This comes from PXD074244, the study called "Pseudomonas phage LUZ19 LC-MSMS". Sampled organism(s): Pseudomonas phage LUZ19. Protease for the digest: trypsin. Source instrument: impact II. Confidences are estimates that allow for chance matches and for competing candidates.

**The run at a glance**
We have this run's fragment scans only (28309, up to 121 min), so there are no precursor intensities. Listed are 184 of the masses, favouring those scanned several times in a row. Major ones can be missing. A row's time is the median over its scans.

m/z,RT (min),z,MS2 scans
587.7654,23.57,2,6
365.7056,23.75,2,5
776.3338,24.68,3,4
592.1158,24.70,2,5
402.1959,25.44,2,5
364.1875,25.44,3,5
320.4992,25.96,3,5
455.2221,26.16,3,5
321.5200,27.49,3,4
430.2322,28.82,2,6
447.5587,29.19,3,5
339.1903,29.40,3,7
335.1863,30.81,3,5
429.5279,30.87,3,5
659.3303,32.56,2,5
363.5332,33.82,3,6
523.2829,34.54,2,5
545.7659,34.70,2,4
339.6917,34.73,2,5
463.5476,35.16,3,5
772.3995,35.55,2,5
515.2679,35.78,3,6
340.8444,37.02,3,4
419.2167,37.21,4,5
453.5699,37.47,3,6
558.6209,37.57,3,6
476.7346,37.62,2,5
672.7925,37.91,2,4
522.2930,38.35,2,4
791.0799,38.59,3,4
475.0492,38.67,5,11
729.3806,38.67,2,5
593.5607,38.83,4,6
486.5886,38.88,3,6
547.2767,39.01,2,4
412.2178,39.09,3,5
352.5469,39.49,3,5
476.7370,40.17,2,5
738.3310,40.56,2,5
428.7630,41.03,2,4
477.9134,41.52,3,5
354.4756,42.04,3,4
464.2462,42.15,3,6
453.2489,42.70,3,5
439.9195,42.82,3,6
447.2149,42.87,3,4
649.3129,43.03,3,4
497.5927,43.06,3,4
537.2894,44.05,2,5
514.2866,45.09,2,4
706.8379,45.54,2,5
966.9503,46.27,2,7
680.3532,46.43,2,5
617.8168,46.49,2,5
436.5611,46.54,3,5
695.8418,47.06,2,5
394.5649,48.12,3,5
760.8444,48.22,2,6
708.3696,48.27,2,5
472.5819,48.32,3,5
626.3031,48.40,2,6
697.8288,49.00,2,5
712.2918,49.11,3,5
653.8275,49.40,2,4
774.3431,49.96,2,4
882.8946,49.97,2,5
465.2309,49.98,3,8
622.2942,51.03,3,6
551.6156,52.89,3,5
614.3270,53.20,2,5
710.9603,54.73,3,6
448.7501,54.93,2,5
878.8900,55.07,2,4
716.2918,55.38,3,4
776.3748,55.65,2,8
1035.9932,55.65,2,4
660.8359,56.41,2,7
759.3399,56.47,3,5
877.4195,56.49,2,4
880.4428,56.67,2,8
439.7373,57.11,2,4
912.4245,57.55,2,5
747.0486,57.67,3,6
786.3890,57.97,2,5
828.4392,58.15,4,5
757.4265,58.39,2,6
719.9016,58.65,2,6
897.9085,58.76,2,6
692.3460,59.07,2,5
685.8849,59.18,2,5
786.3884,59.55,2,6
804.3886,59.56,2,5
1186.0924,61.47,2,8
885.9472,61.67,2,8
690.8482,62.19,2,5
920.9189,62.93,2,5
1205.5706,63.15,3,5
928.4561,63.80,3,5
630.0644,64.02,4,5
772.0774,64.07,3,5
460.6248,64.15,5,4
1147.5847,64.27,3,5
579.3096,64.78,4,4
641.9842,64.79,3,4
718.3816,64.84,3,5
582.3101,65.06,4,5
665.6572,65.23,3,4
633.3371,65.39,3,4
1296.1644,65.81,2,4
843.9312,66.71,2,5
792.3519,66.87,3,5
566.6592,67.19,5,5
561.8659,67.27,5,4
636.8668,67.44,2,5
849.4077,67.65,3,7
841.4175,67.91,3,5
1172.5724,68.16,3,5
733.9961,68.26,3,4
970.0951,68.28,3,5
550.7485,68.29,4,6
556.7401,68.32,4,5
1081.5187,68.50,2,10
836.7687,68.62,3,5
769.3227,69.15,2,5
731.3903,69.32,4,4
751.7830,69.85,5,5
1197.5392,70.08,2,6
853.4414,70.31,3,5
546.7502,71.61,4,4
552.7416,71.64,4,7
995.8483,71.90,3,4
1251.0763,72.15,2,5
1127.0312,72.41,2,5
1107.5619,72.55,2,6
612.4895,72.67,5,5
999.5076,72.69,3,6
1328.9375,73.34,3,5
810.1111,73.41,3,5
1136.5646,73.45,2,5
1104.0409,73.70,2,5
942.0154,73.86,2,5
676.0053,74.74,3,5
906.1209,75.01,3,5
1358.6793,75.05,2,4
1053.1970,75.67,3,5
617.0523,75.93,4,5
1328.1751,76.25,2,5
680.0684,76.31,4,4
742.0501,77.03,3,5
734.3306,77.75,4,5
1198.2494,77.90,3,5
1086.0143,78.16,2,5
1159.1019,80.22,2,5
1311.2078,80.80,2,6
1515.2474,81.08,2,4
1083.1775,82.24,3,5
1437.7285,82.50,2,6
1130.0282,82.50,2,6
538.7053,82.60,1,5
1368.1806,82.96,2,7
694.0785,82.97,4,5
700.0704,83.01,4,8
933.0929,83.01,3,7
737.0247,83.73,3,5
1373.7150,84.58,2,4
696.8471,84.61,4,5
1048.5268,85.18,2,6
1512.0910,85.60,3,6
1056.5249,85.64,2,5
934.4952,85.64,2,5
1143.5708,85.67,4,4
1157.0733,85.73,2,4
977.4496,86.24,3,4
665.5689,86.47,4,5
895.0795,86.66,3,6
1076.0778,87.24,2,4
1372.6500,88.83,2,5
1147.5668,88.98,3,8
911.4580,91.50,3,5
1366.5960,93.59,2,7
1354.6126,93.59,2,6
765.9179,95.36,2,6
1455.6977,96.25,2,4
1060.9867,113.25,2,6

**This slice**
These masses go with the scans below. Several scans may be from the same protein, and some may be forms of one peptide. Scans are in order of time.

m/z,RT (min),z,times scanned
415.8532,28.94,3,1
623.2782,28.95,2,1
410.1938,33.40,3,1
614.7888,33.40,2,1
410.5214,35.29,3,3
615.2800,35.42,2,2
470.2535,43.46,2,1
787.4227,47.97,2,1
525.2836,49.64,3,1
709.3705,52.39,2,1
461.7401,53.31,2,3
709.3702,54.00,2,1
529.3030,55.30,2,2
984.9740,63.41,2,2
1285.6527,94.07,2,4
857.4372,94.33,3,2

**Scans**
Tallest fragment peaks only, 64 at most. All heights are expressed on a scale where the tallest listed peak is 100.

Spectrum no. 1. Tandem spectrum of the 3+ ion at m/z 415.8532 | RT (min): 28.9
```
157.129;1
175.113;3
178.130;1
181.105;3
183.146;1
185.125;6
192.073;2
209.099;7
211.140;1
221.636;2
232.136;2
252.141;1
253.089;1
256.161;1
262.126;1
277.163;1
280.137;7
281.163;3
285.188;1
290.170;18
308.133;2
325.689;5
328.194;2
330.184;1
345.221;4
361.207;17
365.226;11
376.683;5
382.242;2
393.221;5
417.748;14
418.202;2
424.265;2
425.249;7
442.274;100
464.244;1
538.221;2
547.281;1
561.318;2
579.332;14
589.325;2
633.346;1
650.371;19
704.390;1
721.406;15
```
First choice: none found

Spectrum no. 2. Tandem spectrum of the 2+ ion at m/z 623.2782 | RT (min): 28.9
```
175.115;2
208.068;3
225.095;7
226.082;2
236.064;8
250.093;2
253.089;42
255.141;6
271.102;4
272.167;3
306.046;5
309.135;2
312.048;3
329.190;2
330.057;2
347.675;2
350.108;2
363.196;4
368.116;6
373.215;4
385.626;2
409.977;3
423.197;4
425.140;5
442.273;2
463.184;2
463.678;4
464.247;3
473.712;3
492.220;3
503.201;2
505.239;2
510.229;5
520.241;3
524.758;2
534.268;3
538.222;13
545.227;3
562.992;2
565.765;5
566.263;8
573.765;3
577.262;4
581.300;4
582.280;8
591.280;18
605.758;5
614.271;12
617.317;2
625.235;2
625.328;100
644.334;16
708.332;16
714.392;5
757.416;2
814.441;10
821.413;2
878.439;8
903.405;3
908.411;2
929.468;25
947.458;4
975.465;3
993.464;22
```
First choice: DHN[+0.9840]GLPM[+15.9949]TSTR
ID confidence: 0.99
Protein: Tail tubular protein B (gp34, A9J7C0)
Peaks accounted for:
y3 +STR: 363.196
y4 +T: 464.247
y6 +PM[+15.9949]: 708.332
y7 +L: 821.413
y8 +G: 878.439
y9 +N[+0.9840]: 993.464
y10++ +H: 565.765
b2 +DH: 253.089
b3 +N[+0.9840]: 368.116
b4 +G: 425.140
b5 +L: 538.222
y6-CH4SO: 644.334
y7-CH4SO: 757.416
y8-CH4SO: 814.441
y9-CH4SO: 929.468
y9-H2O: 975.465
b3-H2O: 350.108
b6-H2O++: 309.135
a2: 225.095
a5: 510.229
p-CH4SO++: 591.280
p-H2O++: 614.271
int(HN[+0.9840]GL): 423.197

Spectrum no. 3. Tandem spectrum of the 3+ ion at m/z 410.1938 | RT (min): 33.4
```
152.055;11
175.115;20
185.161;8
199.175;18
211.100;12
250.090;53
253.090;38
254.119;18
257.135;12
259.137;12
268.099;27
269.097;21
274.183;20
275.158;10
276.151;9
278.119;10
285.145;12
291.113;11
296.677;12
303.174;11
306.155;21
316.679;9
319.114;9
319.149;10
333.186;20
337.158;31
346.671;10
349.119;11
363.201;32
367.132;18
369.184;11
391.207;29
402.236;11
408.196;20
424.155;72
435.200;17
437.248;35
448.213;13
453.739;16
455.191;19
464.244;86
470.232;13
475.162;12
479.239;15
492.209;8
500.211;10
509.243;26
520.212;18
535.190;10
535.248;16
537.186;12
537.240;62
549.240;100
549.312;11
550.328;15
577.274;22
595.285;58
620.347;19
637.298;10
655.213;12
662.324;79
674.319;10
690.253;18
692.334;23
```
Against scan 2, this peptide measures about 16.98 Da lighter. The peaks in common include scan 2's b2, y3 and y4.
First choice: DHNGLPMTSTR
ID confidence: 0.99
Protein: Tail tubular protein B (gp34, A9J7C0)
Peaks accounted for:
y1 +R: 175.115
y3 +ST: 363.201
y4 +T: 464.244
y5 +M: 595.285
y6 +P: 692.334
y6++: 346.671
b2 +DH: 253.090
b3 +N: 367.132
b4 +G: 424.155
b5 +L: 537.240
y2-NH3: 259.137
y5-H2O: 577.274
y6-H2O: 674.319
b3-H2O: 349.119
b5-NH3: 520.212
a5: 509.243

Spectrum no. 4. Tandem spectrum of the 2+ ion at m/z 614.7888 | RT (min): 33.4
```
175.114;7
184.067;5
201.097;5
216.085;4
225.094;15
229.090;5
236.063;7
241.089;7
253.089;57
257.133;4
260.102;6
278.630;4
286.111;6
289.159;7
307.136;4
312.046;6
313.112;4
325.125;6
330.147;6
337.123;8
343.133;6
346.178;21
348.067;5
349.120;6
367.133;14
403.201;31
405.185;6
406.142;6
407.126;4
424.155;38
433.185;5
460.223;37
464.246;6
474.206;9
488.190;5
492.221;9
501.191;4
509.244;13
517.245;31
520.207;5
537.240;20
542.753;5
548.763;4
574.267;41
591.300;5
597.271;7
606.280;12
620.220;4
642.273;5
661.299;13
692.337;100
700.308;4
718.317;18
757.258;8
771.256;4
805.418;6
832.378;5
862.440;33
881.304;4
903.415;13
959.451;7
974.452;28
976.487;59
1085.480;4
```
Same neutral mass as scan 3, in a different charge state and at about the same time. The peaks in common include scan 3's b2, b3, b4, b5, y4 and y6.
First choice: DHNGLPMTSTR
ID confidence: 0.99
Protein: Tail tubular protein B (gp34, A9J7C0)
Peaks accounted for:
y4: 464.246
y6 +PM: 692.337
y7 +L: 805.418
y8 +G: 862.440
y9 +N: 976.487
b2 +DH: 253.089
b3 +N: 367.133
b4 +G: 424.155
b5 +L: 537.240
y9-NH3: 959.451
y10-NH3++: 548.763
b3-H2O: 349.120
b4-H2O: 406.142
b4-NH3: 407.126
b5-NH3: 520.207
a2: 225.094
a5: 509.244
p-NH3++: 606.280
int(PMT): 330.147

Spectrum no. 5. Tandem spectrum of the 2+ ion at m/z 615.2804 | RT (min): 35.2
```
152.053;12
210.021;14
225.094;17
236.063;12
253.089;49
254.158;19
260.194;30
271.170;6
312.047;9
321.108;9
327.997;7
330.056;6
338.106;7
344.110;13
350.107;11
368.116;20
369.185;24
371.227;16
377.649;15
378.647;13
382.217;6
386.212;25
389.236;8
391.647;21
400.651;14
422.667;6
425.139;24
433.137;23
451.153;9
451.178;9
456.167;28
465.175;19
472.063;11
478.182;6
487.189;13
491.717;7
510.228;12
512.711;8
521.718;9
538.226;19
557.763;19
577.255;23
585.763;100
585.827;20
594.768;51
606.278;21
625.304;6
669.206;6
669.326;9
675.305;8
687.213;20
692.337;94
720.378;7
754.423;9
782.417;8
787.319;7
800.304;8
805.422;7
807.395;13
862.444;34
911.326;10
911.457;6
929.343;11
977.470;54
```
Relative to scan 4, this peptide measures about 0.98 Da heavier. Recurring here: that scan's b2, y6, y7 and y8. Shifted by that mass: scan 4's b3 to 368.116, b4 to 425.139, b5 to 538.226, y9 to 977.470.
First choice: DHN[+0.9840]GLPMTSTR
ID confidence: 0.99
Protein: Tail tubular protein B (gp34, A9J7C0)
Peaks accounted for:
y6: 692.337
y7 +L: 805.422
y8 +G: 862.444
y9 +N[+0.9840]: 977.470
y10++ +H: 557.763
b2 +DH: 253.089
b3 +N[+0.9840]: 368.116
b4 +G: 425.139
b5 +L: 538.226
y6-NH3: 675.305
b3-H2O: 350.107
a2: 225.094
a5: 510.228
p-H2O++: 606.278

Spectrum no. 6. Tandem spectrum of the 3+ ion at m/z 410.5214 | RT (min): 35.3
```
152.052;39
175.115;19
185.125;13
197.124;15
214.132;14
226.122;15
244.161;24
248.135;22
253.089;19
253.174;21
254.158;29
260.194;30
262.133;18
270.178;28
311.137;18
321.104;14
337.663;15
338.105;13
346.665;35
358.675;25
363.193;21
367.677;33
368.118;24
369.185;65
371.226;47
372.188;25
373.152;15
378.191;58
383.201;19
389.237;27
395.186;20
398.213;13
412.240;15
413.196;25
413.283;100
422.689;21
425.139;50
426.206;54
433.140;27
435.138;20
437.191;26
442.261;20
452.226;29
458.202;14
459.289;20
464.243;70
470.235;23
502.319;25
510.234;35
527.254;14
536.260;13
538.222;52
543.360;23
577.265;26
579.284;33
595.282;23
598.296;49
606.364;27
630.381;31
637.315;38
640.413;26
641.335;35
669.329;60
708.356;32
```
Same neutral mass as scan 5, at another charge and at about the same time. Shared peaks include scan 5's b2, b3, b4 and b5.
First choice: DHN[+0.9840]GLPMTSTR
ID confidence: 0.98
Protein: Tail tubular protein B (gp34, A9J7C0)
Peaks accounted for:
y3 +STR: 363.193
y4 +T: 464.243
y5 +M: 595.282
b2 +DH: 253.089
b3 +N[+0.9840]: 368.118
b4 +G: 425.139
b5 +L: 538.222
y6-H2O++: 337.663

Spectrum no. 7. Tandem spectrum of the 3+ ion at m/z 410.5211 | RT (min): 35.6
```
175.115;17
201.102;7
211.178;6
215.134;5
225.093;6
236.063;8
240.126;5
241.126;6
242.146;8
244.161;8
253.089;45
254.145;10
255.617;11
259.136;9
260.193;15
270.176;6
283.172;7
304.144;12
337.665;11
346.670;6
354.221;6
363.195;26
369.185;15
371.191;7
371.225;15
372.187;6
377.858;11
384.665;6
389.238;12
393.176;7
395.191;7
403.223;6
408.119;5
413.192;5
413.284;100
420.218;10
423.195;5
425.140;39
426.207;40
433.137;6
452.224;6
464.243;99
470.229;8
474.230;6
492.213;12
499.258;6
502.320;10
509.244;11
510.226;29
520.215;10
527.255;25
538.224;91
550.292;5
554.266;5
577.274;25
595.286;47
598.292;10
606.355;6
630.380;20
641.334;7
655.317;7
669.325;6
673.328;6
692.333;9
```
Same precursor as scan 6 and at about the same time. Shared peaks include that scan's b2, b4, b5, y3, y4 and y5.
First choice: DHN[+0.9840]GLPMTSTR
ID confidence: 0.95
Protein: Tail tubular protein B (gp34, A9J7C0)
Peaks accounted for:
y1 +R: 175.115
y3 +ST: 363.195
y4 +T: 464.243
y5 +M: 595.286
y6 +P: 692.333
y6++: 346.670
y7++ +L: 403.223
b2 +DH: 253.089
b4 +N[+0.9840]G: 425.140
b5 +L: 538.224
y2-NH3: 259.136
y5-H2O: 577.274
y6-H2O++: 337.665
b4-NH3: 408.119
b5-H2O: 520.215
a2: 225.093
a5: 510.226
int(HN[+0.9840]GL): 423.195

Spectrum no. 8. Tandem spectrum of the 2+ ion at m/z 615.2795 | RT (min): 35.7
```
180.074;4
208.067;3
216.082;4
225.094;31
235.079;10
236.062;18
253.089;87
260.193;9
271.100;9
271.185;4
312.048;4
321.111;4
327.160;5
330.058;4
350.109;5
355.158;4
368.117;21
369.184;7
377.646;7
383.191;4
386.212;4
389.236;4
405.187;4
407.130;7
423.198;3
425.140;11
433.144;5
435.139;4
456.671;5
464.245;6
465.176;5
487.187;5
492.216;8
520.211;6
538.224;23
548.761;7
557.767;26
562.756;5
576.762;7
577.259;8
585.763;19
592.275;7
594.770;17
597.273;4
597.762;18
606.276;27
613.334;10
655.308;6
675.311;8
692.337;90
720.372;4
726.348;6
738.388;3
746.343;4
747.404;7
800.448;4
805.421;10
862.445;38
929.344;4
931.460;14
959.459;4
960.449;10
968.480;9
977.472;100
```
The same precursor as scan 5 and at about the same time. Recurring here: that scan's b3, b4, b5, y6, y7, y8, y9 and y10++.
First choice: DHN[+0.9840]GLPMTSTR
ID confidence: 0.99
Protein: Tail tubular protein B (gp34, A9J7C0)
Peaks accounted for:
y4: 464.245
y6 +PM: 692.337
y7 +L: 805.421
y8 +G: 862.445
y9 +N[+0.9840]: 977.472
y10++ +H: 557.767
b2 +DH: 253.089
b3 +N[+0.9840]: 368.117
b4 +G: 425.140
b5 +L: 538.224
y6-NH3: 675.311
y9-H2O: 959.459
y9-NH3: 960.449
y10-H2O++: 548.761
b2-H2O: 235.079
b3-H2O: 350.109
b4-H2O: 407.130
b5-H2O: 520.211
p-H2O++: 606.276
int(N[+0.9840]GLP): 383.191
int(HN[+0.9840]GL): 423.198

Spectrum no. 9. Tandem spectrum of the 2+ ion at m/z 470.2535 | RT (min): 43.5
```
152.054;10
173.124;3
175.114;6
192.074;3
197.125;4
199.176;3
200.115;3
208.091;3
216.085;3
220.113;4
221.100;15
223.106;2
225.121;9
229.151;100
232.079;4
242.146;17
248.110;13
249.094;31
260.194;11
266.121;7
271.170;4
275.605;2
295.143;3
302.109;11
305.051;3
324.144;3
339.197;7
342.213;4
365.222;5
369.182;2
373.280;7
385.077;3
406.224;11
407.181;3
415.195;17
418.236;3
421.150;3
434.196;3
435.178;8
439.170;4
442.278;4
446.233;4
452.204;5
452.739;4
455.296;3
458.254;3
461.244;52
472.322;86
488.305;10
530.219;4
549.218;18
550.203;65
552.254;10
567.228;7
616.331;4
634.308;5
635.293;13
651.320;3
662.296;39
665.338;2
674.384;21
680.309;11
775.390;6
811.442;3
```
First choice: QHWDLIK
ID confidence: 0.99
Protein: Tail tubular protein B (gp34, A9J7C0)
Peaks accounted for:
y2 +IK: 260.194
y3 +L: 373.280
y4 +D: 488.305
y5 +W: 674.384
y6 +H: 811.442
y6++: 406.224
b2 +QH: 266.121
b3 +W: 452.204
b4 +D: 567.228
b5 +L: 680.309
b2-H2O: 248.110
b2-NH3: 249.094
b3-H2O: 434.196
b3-NH3: 435.178
b4-H2O: 549.218
b4-NH3: 550.203
b4-NH3++: 275.605
b5-H2O: 662.296
b6-H2O: 775.390
p-H2O++: 461.244
int(WD): 302.109
int(HW): 324.144
int(WDL): 415.195
int(HWD): 439.170
int(HWDL): 552.254

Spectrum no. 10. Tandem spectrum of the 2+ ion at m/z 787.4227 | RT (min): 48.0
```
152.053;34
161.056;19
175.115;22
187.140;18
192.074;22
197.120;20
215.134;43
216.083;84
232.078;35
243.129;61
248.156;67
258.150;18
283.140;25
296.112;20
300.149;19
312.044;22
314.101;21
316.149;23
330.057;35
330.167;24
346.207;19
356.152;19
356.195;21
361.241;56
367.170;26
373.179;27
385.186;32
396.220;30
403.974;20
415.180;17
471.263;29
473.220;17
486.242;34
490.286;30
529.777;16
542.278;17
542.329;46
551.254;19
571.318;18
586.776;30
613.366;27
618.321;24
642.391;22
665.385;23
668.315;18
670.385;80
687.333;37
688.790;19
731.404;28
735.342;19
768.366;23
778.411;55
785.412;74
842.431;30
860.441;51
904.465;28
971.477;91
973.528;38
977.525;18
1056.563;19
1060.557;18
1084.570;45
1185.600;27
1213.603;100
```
First choice: RIEATVDGELELTK
ID confidence: 0.99
Protein: Tail tubular protein B (gp34, A9J7C0)
Peaks accounted for:
y2 +TK: 248.156
y3 +L: 361.241
y4 +E: 490.286
y8: 904.465
b5: 571.318
b6 +V: 670.385
b7 +D: 785.412
b8 +G: 842.431
b9 +E: 971.477
b9++: 486.242
b10 +L: 1084.570
b11 +E: 1213.603
a6: 642.391
a10: 1056.563
a11: 1185.600
p-H2O++: 778.411
int(TVD): 316.149
int(DGEL): 415.180

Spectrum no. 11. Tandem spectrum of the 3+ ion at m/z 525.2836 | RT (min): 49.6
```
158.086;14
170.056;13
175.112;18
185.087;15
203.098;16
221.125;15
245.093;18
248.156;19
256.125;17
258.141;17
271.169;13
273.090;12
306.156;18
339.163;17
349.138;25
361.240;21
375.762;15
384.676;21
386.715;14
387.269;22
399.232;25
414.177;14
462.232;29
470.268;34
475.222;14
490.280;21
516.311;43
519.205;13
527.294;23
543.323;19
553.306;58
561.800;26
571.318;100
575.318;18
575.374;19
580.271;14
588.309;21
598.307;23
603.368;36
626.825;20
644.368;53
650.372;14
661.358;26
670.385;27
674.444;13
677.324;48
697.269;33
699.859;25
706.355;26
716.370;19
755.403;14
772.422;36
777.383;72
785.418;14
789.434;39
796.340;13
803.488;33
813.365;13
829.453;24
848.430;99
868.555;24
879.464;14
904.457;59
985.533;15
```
The same neutral mass as scan 10, in a different charge state, but 2 min later. Recurring here: scan 10's b5, b6, b7, y2, y3, y4 and y8.
First choice: RIEATVDGELELTK
ID confidence: 0.99
Protein: Tail tubular protein B (gp34, A9J7C0)
Peaks accounted for:
y2 +TK: 248.156
y3 +L: 361.240
y4 +E: 490.280
y5 +L: 603.368
y7 +GE: 789.434
y8 +D: 904.457
y11++ +ATV: 588.309
b3 +RIE: 399.232
b4 +A: 470.268
b5 +T: 571.318
b6 +V: 670.385
b7 +D: 785.418
b5-H2O: 553.306
a5: 543.323

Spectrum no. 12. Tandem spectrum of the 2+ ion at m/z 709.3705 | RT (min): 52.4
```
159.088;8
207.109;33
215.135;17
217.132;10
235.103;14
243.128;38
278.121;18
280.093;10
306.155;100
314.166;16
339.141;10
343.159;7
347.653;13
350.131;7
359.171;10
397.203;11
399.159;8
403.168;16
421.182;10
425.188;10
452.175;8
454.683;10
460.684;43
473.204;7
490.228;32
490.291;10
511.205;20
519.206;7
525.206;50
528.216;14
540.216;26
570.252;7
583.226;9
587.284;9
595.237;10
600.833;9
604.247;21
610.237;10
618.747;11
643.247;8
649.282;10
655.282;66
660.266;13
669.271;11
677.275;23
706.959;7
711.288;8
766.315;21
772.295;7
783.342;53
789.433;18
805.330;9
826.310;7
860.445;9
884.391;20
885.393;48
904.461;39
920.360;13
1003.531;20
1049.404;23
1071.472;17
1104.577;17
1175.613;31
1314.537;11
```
Relative to scan 11, the neutral mass is about 156.10 Da lighter. Shared peaks include that scan's y4, y7 and y8.
First choice: IEATVDGELELTK
ID confidence: 0.99
Protein: Tail tubular protein B (gp34, A9J7C0)
Peaks accounted for:
y4: 490.291
y7 +GEL: 789.433
y8 +D: 904.461
y9 +V: 1003.531
y10 +T: 1104.577
y11 +A: 1175.613

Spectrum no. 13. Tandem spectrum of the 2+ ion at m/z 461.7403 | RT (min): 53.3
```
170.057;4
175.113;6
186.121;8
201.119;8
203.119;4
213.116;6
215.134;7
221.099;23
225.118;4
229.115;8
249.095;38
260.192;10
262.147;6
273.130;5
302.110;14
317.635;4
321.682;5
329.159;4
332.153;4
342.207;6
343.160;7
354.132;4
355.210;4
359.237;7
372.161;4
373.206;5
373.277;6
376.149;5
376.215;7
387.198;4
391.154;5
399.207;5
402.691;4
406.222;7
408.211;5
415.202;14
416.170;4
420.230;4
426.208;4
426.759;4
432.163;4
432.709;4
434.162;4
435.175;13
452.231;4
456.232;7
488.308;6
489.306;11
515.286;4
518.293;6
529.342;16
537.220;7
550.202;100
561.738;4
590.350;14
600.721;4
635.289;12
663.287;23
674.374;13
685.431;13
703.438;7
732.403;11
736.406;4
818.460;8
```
Compared with scan 9, the neutral mass is about 17.03 Da lighter. Recurring here: scan 9's y2, y3, y4, y5 and y6++. Moved by the same mass: that scan's b2 to 249.095, b3 to 435.175, b4 to 550.202, b5 to 663.287.
First choice: [-17.0265]-QHWDLIK
ID confidence: 0.98
Protein: Tail tubular protein B (gp34, A9J7C0)
Peaks accounted for:
y2 +IK: 260.192
y3 +L: 373.277
y4 +D: 488.308
y5 +W: 674.374
y6++ +H: 406.222
b2 +[-17.0265]-QH: 249.095
b3 +W: 435.175
b4 +D: 550.202
b5 +L: 663.287
b5++: 332.153
a2: 221.099
a5: 635.289
int(DL): 229.115
int(WD): 302.110

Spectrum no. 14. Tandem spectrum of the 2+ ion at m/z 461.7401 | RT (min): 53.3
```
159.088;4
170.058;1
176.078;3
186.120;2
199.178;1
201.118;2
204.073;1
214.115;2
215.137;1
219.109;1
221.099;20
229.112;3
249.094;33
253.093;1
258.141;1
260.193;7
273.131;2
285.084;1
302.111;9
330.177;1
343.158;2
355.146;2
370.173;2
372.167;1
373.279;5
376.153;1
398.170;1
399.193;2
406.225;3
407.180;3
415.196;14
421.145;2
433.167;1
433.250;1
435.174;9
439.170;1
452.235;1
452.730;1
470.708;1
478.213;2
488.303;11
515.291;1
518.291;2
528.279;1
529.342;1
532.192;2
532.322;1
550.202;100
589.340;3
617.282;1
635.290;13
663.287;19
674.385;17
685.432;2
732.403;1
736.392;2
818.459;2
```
The same precursor as scan 13 and at about the same time. Recurring here: scan 13's b3, b4, b5, y2, y3, y4, y5 and y6++.
First choice: [-17.0265]-QHWDLIK
ID confidence: 0.95
Protein: Tail tubular protein B (gp34, A9J7C0)
Peaks accounted for:
y2 +IK: 260.193
y3 +L: 373.279
y4 +D: 488.303
y5 +W: 674.385
y6++ +H: 406.225
b2 +[-17.0265]-QH: 249.094
b3 +W: 435.174
b4 +D: 550.202
b5 +L: 663.287
b4-H2O: 532.192
a2: 221.099
a3: 407.180
a5: 635.290
p-H2O++: 452.730
int(WD): 302.111
int(WDL): 415.196
int(HWD): 439.170
int(WDLI): 528.279

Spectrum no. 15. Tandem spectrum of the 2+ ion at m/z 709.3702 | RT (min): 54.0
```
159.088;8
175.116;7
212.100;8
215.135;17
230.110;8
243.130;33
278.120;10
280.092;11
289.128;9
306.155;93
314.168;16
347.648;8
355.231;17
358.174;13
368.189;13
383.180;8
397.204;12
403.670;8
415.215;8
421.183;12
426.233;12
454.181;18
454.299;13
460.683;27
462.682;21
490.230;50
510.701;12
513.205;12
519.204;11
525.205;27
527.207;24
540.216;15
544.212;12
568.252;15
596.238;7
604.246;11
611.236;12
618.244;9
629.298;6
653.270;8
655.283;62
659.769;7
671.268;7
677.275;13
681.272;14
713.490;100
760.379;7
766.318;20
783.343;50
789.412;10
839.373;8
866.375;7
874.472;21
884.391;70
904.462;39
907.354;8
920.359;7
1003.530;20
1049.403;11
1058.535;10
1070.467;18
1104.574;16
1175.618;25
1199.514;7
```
The same precursor as scan 12, but 2 min later. The peaks in common include scan 12's y8, y9, y10 and y11.
First choice: IEATVDGELELTK
ID confidence: 0.90
Protein: Tail tubular protein B (gp34, A9J7C0)
Peaks accounted for:
y8: 904.462
y9 +V: 1003.530
y10 +T: 1104.574
y11 +A: 1175.618
b2 +IE: 243.130
b3 +A: 314.168
b4 +T: 415.215
b4-H2O: 397.204

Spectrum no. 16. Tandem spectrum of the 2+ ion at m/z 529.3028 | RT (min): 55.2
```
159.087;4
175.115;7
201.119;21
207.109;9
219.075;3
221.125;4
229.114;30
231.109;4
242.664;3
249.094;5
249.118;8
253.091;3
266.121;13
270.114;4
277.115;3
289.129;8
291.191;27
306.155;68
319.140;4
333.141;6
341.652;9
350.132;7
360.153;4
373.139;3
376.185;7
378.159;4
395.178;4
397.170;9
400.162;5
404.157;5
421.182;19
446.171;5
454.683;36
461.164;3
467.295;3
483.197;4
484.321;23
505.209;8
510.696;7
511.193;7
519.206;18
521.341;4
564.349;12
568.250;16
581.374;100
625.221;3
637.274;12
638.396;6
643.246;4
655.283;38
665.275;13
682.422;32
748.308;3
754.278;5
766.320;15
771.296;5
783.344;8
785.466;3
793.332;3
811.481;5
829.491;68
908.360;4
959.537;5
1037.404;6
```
First choice: VEFTPPVLR
ID confidence: 0.99
Protein: Tail tubular protein B (gp34, A9J7C0)
Peaks accounted for:
y1 +R: 175.115
y4 +PVL: 484.321
y4++: 242.664
y5 +P: 581.374
y5++: 291.191
y6 +T: 682.422
y7 +F: 829.491
b2 +VE: 229.114
b3 +F: 376.185
y4-NH3: 467.295
y5-NH3: 564.349
y7-H2O: 811.481
a2: 201.119
int(EF): 277.115

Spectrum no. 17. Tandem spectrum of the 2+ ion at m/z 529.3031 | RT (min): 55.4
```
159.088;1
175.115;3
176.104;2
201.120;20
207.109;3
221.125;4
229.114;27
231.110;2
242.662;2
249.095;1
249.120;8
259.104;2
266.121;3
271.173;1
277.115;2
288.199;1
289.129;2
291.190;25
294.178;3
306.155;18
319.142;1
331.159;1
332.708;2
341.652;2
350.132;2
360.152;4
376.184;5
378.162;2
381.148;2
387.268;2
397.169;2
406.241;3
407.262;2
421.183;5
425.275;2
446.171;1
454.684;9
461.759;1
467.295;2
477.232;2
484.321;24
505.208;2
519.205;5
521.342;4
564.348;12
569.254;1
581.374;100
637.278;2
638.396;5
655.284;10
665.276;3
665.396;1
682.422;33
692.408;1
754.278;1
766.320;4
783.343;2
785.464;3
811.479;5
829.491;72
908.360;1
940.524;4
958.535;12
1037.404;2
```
Same precursor as scan 16 and at about the same time. Recurring here: that scan's b3, y1, y4, y4++, y5, y5++, y6 and y7.
First choice: VEFTPPVLR
ID confidence: 0.99
Protein: Tail tubular protein B (gp34, A9J7C0)
Peaks accounted for:
y1 +R: 175.115
y2 +L: 288.199
y3 +V: 387.268
y4 +P: 484.321
y4++: 242.662
y5 +P: 581.374
y5++: 291.190
y6 +T: 682.422
y7 +F: 829.491
y8 +E: 958.535
b2 +VE: 229.114
b3 +F: 376.184
b4 +T: 477.232
y2-NH3: 271.173
y4-NH3: 467.295
y5-NH3: 564.348
y6-NH3: 665.396
y6-H2O++: 332.708
y7-H2O: 811.479
y7-H2O++: 406.241
y8-H2O: 940.524
a2: 201.120
int(FT-H2O): 231.110
int(FT): 249.120
int(EF-H2O): 259.104
int(EF): 277.115
int(PPV): 294.178
int(EFT-H2O): 360.152
int(EFT): 378.162
int(PPVL): 407.262

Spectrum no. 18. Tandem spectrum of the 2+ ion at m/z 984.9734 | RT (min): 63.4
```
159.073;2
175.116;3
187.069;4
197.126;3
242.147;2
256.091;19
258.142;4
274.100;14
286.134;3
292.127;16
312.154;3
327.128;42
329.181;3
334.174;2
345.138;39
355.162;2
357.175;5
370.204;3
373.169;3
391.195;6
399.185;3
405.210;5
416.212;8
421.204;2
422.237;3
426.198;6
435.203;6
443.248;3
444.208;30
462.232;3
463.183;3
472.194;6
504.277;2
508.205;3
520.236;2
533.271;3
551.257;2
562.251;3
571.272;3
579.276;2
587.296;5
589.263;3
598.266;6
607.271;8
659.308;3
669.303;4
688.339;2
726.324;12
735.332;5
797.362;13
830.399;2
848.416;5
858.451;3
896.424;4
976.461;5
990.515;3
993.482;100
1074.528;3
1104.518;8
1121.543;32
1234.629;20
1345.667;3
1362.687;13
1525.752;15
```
First choice: DASAVYQLQPVAGAYMER
ID confidence: 0.99
Protein: Tail tubular protein B (gp34, A9J7C0)
Peaks accounted for:
y1 +R: 175.116
y3 +ME: 435.203
y4 +Y: 598.266
y5 +A: 669.303
y6 +G: 726.324
y7 +A: 797.362
y8 +V: 896.424
y9 +P: 993.482
y10 +Q: 1121.543
y11 +L: 1234.629
y12 +Q: 1362.687
y13 +Y: 1525.752
b2 +DA: 187.069
b3 +S: 274.100
b4 +A: 345.138
b5 +V: 444.208
b6 +Y: 607.271
b7 +Q: 735.332
b8 +L: 848.416
b9 +Q: 976.461
y10-NH3: 1104.518
y12-NH3: 1345.667
b3-H2O: 256.091
b4-H2O: 327.128
b5-H2O: 426.198
b6-H2O: 589.263
b8-H2O: 830.399
a2: 159.073
a5: 416.212
a6: 579.276
int(YQ): 292.127
int(ASAV): 329.181
int(AVY): 334.174
int(VYQ): 391.195
int(YQL): 405.210
int(AVYQ): 462.232
int(YQLQ): 533.271

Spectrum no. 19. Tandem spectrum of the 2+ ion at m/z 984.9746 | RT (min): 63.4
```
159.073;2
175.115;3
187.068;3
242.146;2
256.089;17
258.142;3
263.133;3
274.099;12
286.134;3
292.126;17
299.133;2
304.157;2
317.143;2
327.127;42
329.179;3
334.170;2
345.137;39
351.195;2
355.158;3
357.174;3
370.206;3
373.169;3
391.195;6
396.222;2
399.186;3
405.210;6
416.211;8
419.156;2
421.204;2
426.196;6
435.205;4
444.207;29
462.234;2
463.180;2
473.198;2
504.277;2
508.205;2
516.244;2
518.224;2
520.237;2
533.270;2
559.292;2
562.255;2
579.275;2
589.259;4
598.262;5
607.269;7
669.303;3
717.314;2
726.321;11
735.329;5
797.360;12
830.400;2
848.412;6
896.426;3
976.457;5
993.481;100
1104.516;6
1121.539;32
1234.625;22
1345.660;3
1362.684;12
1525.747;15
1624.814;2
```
Same precursor as scan 18 and at about the same time. Shared peaks include that scan's y6, y7, y8, y9, y10, y11, y12 and y13.
First choice: DASAVYQLQPVAGAYMER
ID confidence: 0.99
Protein: Tail tubular protein B (gp34, A9J7C0)
Peaks accounted for:
y2 +ER: 304.157
y3 +M: 435.205
y4 +Y: 598.262
y5 +A: 669.303
y6 +G: 726.321
y7 +A: 797.360
y8 +V: 896.426
y9 +P: 993.481
y10 +Q: 1121.539
y11 +L: 1234.625
y12 +Q: 1362.684
y13 +Y: 1525.747
y14 +V: 1624.814
b2 +DA: 187.068
b3 +S: 274.099
b4 +A: 345.137
b5 +V: 444.207
b6 +Y: 607.269
b7 +Q: 735.329
b8 +L: 848.412
b9 +Q: 976.457
y10-NH3: 1104.516
y12-NH3: 1345.660
b3-H2O: 256.089
b4-H2O: 327.127
b5-H2O: 426.196
b6-H2O: 589.259
b7-H2O: 717.314
b8-H2O: 830.400
a4: 317.143
a5: 416.211
a6: 579.275
int(SAV): 258.142
int(YQ): 292.126
int(ASAV): 329.179
int(QLQ): 370.206
int(VYQ): 391.195
int(QPVA): 396.222
int(YQL): 405.210
int(SAVY): 421.204
int(AVYQ): 462.234
int(VYQL): 504.277
int(YQLQ): 533.270

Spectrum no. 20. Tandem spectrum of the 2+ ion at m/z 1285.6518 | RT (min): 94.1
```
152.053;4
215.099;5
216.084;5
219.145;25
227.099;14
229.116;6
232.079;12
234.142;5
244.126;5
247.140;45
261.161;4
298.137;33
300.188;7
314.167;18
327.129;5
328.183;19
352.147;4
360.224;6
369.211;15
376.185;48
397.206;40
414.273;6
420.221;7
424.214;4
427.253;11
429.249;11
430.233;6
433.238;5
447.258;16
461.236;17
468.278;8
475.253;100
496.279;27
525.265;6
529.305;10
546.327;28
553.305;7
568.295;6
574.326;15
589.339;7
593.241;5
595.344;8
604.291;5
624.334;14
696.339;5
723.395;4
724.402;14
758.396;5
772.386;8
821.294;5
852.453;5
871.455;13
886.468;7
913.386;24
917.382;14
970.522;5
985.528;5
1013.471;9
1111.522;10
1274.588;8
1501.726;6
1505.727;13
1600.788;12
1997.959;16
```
First choice: VFLDVPEAVVGAVYVVGC[+57.0215]EFWSK
ID confidence: 0.99
Protein: Tail tubular protein B (gp34, A9J7C0)
Peaks accounted for:
y2 +SK: 234.142
y3 +W: 420.221
y5 +EF: 696.339
y7 +GC[+57.0215]: 913.386
y9 +VV: 1111.522
y10 +Y: 1274.588
y13 +GAV: 1501.726
y14 +V: 1600.788
b2 +VF: 247.140
b3 +L: 360.224
b4 +D: 475.253
b5 +V: 574.326
b8 +PEA: 871.455
b9 +V: 970.522
a2: 219.145
a4: 447.258
a5: 546.327
int(PEA): 298.137
int(LDV): 328.183
int(FLD): 376.185
int(VPEA): 397.206
int(PEAVV): 496.279

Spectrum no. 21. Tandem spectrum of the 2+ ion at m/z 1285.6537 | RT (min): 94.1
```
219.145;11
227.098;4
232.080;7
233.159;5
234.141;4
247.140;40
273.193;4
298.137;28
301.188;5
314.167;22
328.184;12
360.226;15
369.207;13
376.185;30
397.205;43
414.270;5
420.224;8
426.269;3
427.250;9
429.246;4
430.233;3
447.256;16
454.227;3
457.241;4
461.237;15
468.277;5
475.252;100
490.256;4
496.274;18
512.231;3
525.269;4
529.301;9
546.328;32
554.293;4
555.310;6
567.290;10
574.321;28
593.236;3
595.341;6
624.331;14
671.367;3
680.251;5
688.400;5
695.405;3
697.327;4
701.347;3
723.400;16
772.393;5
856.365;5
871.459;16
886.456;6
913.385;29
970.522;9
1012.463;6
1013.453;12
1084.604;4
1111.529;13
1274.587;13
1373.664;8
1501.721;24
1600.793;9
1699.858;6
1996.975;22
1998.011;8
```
Same precursor as scan 20 and at about the same time. Recurring here: scan 20's b9, y2, y3, y7, y9, y10, y13 and y14.
First choice: VFLDVPEAVVGAVYVVGC[+57.0215]EFWSK
ID confidence: 0.99
Protein: Tail tubular protein B (gp34, A9J7C0)
Peaks accounted for:
y2 +SK: 234.141
y3 +W: 420.224
y4 +F: 567.290
y6 +C[+57.0215]E: 856.365
y7 +G: 913.385
y8 +V: 1012.463
y9 +V: 1111.529
y10 +Y: 1274.587
y11 +V: 1373.664
y13 +GA: 1501.721
y14 +V: 1600.793
y15 +V: 1699.858
y18 +PEA: 1996.975
b2 +VF: 247.140
b3 +L: 360.226
b4 +D: 475.252
b5 +V: 574.321
b6 +P: 671.367
b8 +EA: 871.459
b9 +V: 970.522
b4-H2O: 457.241
a2: 219.145
a4: 447.256
a5: 546.328
int(PEA): 298.137
int(LDV): 328.184
int(FLD): 376.185
int(VPEA): 397.205
int(PEAVV): 496.274

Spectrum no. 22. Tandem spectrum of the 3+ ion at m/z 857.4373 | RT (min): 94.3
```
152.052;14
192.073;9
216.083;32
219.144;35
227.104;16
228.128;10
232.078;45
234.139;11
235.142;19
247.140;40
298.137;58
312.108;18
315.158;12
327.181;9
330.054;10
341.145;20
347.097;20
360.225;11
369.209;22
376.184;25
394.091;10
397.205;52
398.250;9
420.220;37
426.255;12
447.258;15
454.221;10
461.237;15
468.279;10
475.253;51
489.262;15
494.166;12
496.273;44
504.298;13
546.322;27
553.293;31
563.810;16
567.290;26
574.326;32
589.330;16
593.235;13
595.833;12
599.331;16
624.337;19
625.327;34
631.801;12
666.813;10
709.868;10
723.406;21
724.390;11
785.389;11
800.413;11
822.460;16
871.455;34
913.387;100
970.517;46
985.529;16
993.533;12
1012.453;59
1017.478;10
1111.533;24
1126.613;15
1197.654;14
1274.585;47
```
Same neutral mass as scan 20, at another charge and at about the same time. Recurring here: that scan's b4, b5, b8, b9, y3, y7, y9 and y10.
First choice: VFLDVPEAVVGAVYVVGC[+57.0215]EFWSK
ID confidence: 0.99
Protein: Tail tubular protein B (gp34, A9J7C0)
Peaks accounted for:
y3 +WSK: 420.220
y4 +F: 567.290
y7 +GC[+57.0215]E: 913.387
y8 +V: 1012.453
y9 +V: 1111.533
y10 +Y: 1274.585
b2 +VF: 247.140
b3 +L: 360.225
b4 +D: 475.253
b5 +V: 574.326
b7 +PE: 800.413
b8 +A: 871.455
b9 +V: 970.517
b11 +VG: 1126.613
b12 +A: 1197.654
a4: 447.258
int(PEA): 298.137
int(FLD): 376.184
int(VPEA): 397.205
int(GC[+57.0215]EF): 494.166
int(PEAVV): 496.273
int(PEAVVG): 553.293

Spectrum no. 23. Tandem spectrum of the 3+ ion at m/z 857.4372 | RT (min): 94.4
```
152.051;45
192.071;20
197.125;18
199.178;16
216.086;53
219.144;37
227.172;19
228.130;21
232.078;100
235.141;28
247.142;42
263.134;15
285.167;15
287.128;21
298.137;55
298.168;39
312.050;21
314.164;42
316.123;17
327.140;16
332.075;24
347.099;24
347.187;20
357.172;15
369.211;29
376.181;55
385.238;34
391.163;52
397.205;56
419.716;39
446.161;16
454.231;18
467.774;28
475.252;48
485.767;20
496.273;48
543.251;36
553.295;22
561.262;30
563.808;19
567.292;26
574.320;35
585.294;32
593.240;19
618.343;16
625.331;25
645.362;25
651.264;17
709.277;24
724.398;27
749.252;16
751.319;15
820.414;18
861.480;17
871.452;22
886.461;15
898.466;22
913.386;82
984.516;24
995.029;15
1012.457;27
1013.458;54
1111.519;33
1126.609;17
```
Same precursor as scan 22 and at about the same time. Shared peaks include that scan's b4, b5, b8, b11, y4, y7, y8 and y9.
First choice: VFLDVPEAVVGAVYVVGC[+57.0215]EFWSK
ID confidence: 0.90
Protein: Tail tubular protein B (gp34, A9J7C0)
Peaks accounted for:
y4: 567.292
y7 +GC[+57.0215]E: 913.386
y8 +V: 1012.457
y9 +V: 1111.519
b2 +VF: 247.142
b4 +LD: 475.252
b5 +V: 574.320
b8 +PEA: 871.452
b11 +VVG: 1126.609

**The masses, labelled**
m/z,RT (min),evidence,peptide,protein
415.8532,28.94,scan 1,unknown,-
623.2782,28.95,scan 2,DHN[+0.9840]GLPM[+15.9949]TSTR,gp34
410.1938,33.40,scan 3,DHNGLPMTSTR,gp34
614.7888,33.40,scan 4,DHNGLPMTSTR,gp34
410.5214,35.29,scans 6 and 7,DHN[+0.9840]GLPMTSTR,gp34
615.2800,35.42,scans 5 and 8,DHN[+0.9840]GLPMTSTR,gp34
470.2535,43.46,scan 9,QHWDLIK,gp34
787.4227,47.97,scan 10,RIEATVDGELELTK,gp34
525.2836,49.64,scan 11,RIEATVDGELELTK,gp34
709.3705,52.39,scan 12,IEATVDGELELTK,gp34
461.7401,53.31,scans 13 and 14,[-17.0265]-QHWDLIK,gp34
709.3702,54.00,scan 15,IEATVDGELELTK,gp34
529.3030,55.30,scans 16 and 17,VEFTPPVLR,gp34
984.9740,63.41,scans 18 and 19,DASAVYQLQPVAGAYMER,gp34
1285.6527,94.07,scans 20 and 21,VFLDVPEAVVGAVYVVGC[+57.0215]EFWSK,gp34
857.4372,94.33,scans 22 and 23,VFLDVPEAVVGAVYVVGC[+57.0215]EFWSK,gp34

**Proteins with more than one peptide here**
- Scans 2, 3, 4, 5, 6, 7, 8, 9, 10, 11, 12, 13, 14, 15, 16, 17, 18, 19, 20, 21, 22 and 23: 7 peptides of Tail tubular protein B (gp34, A9J7C0). These scans cover residues 637-675 and 688-730 of its 826 residues.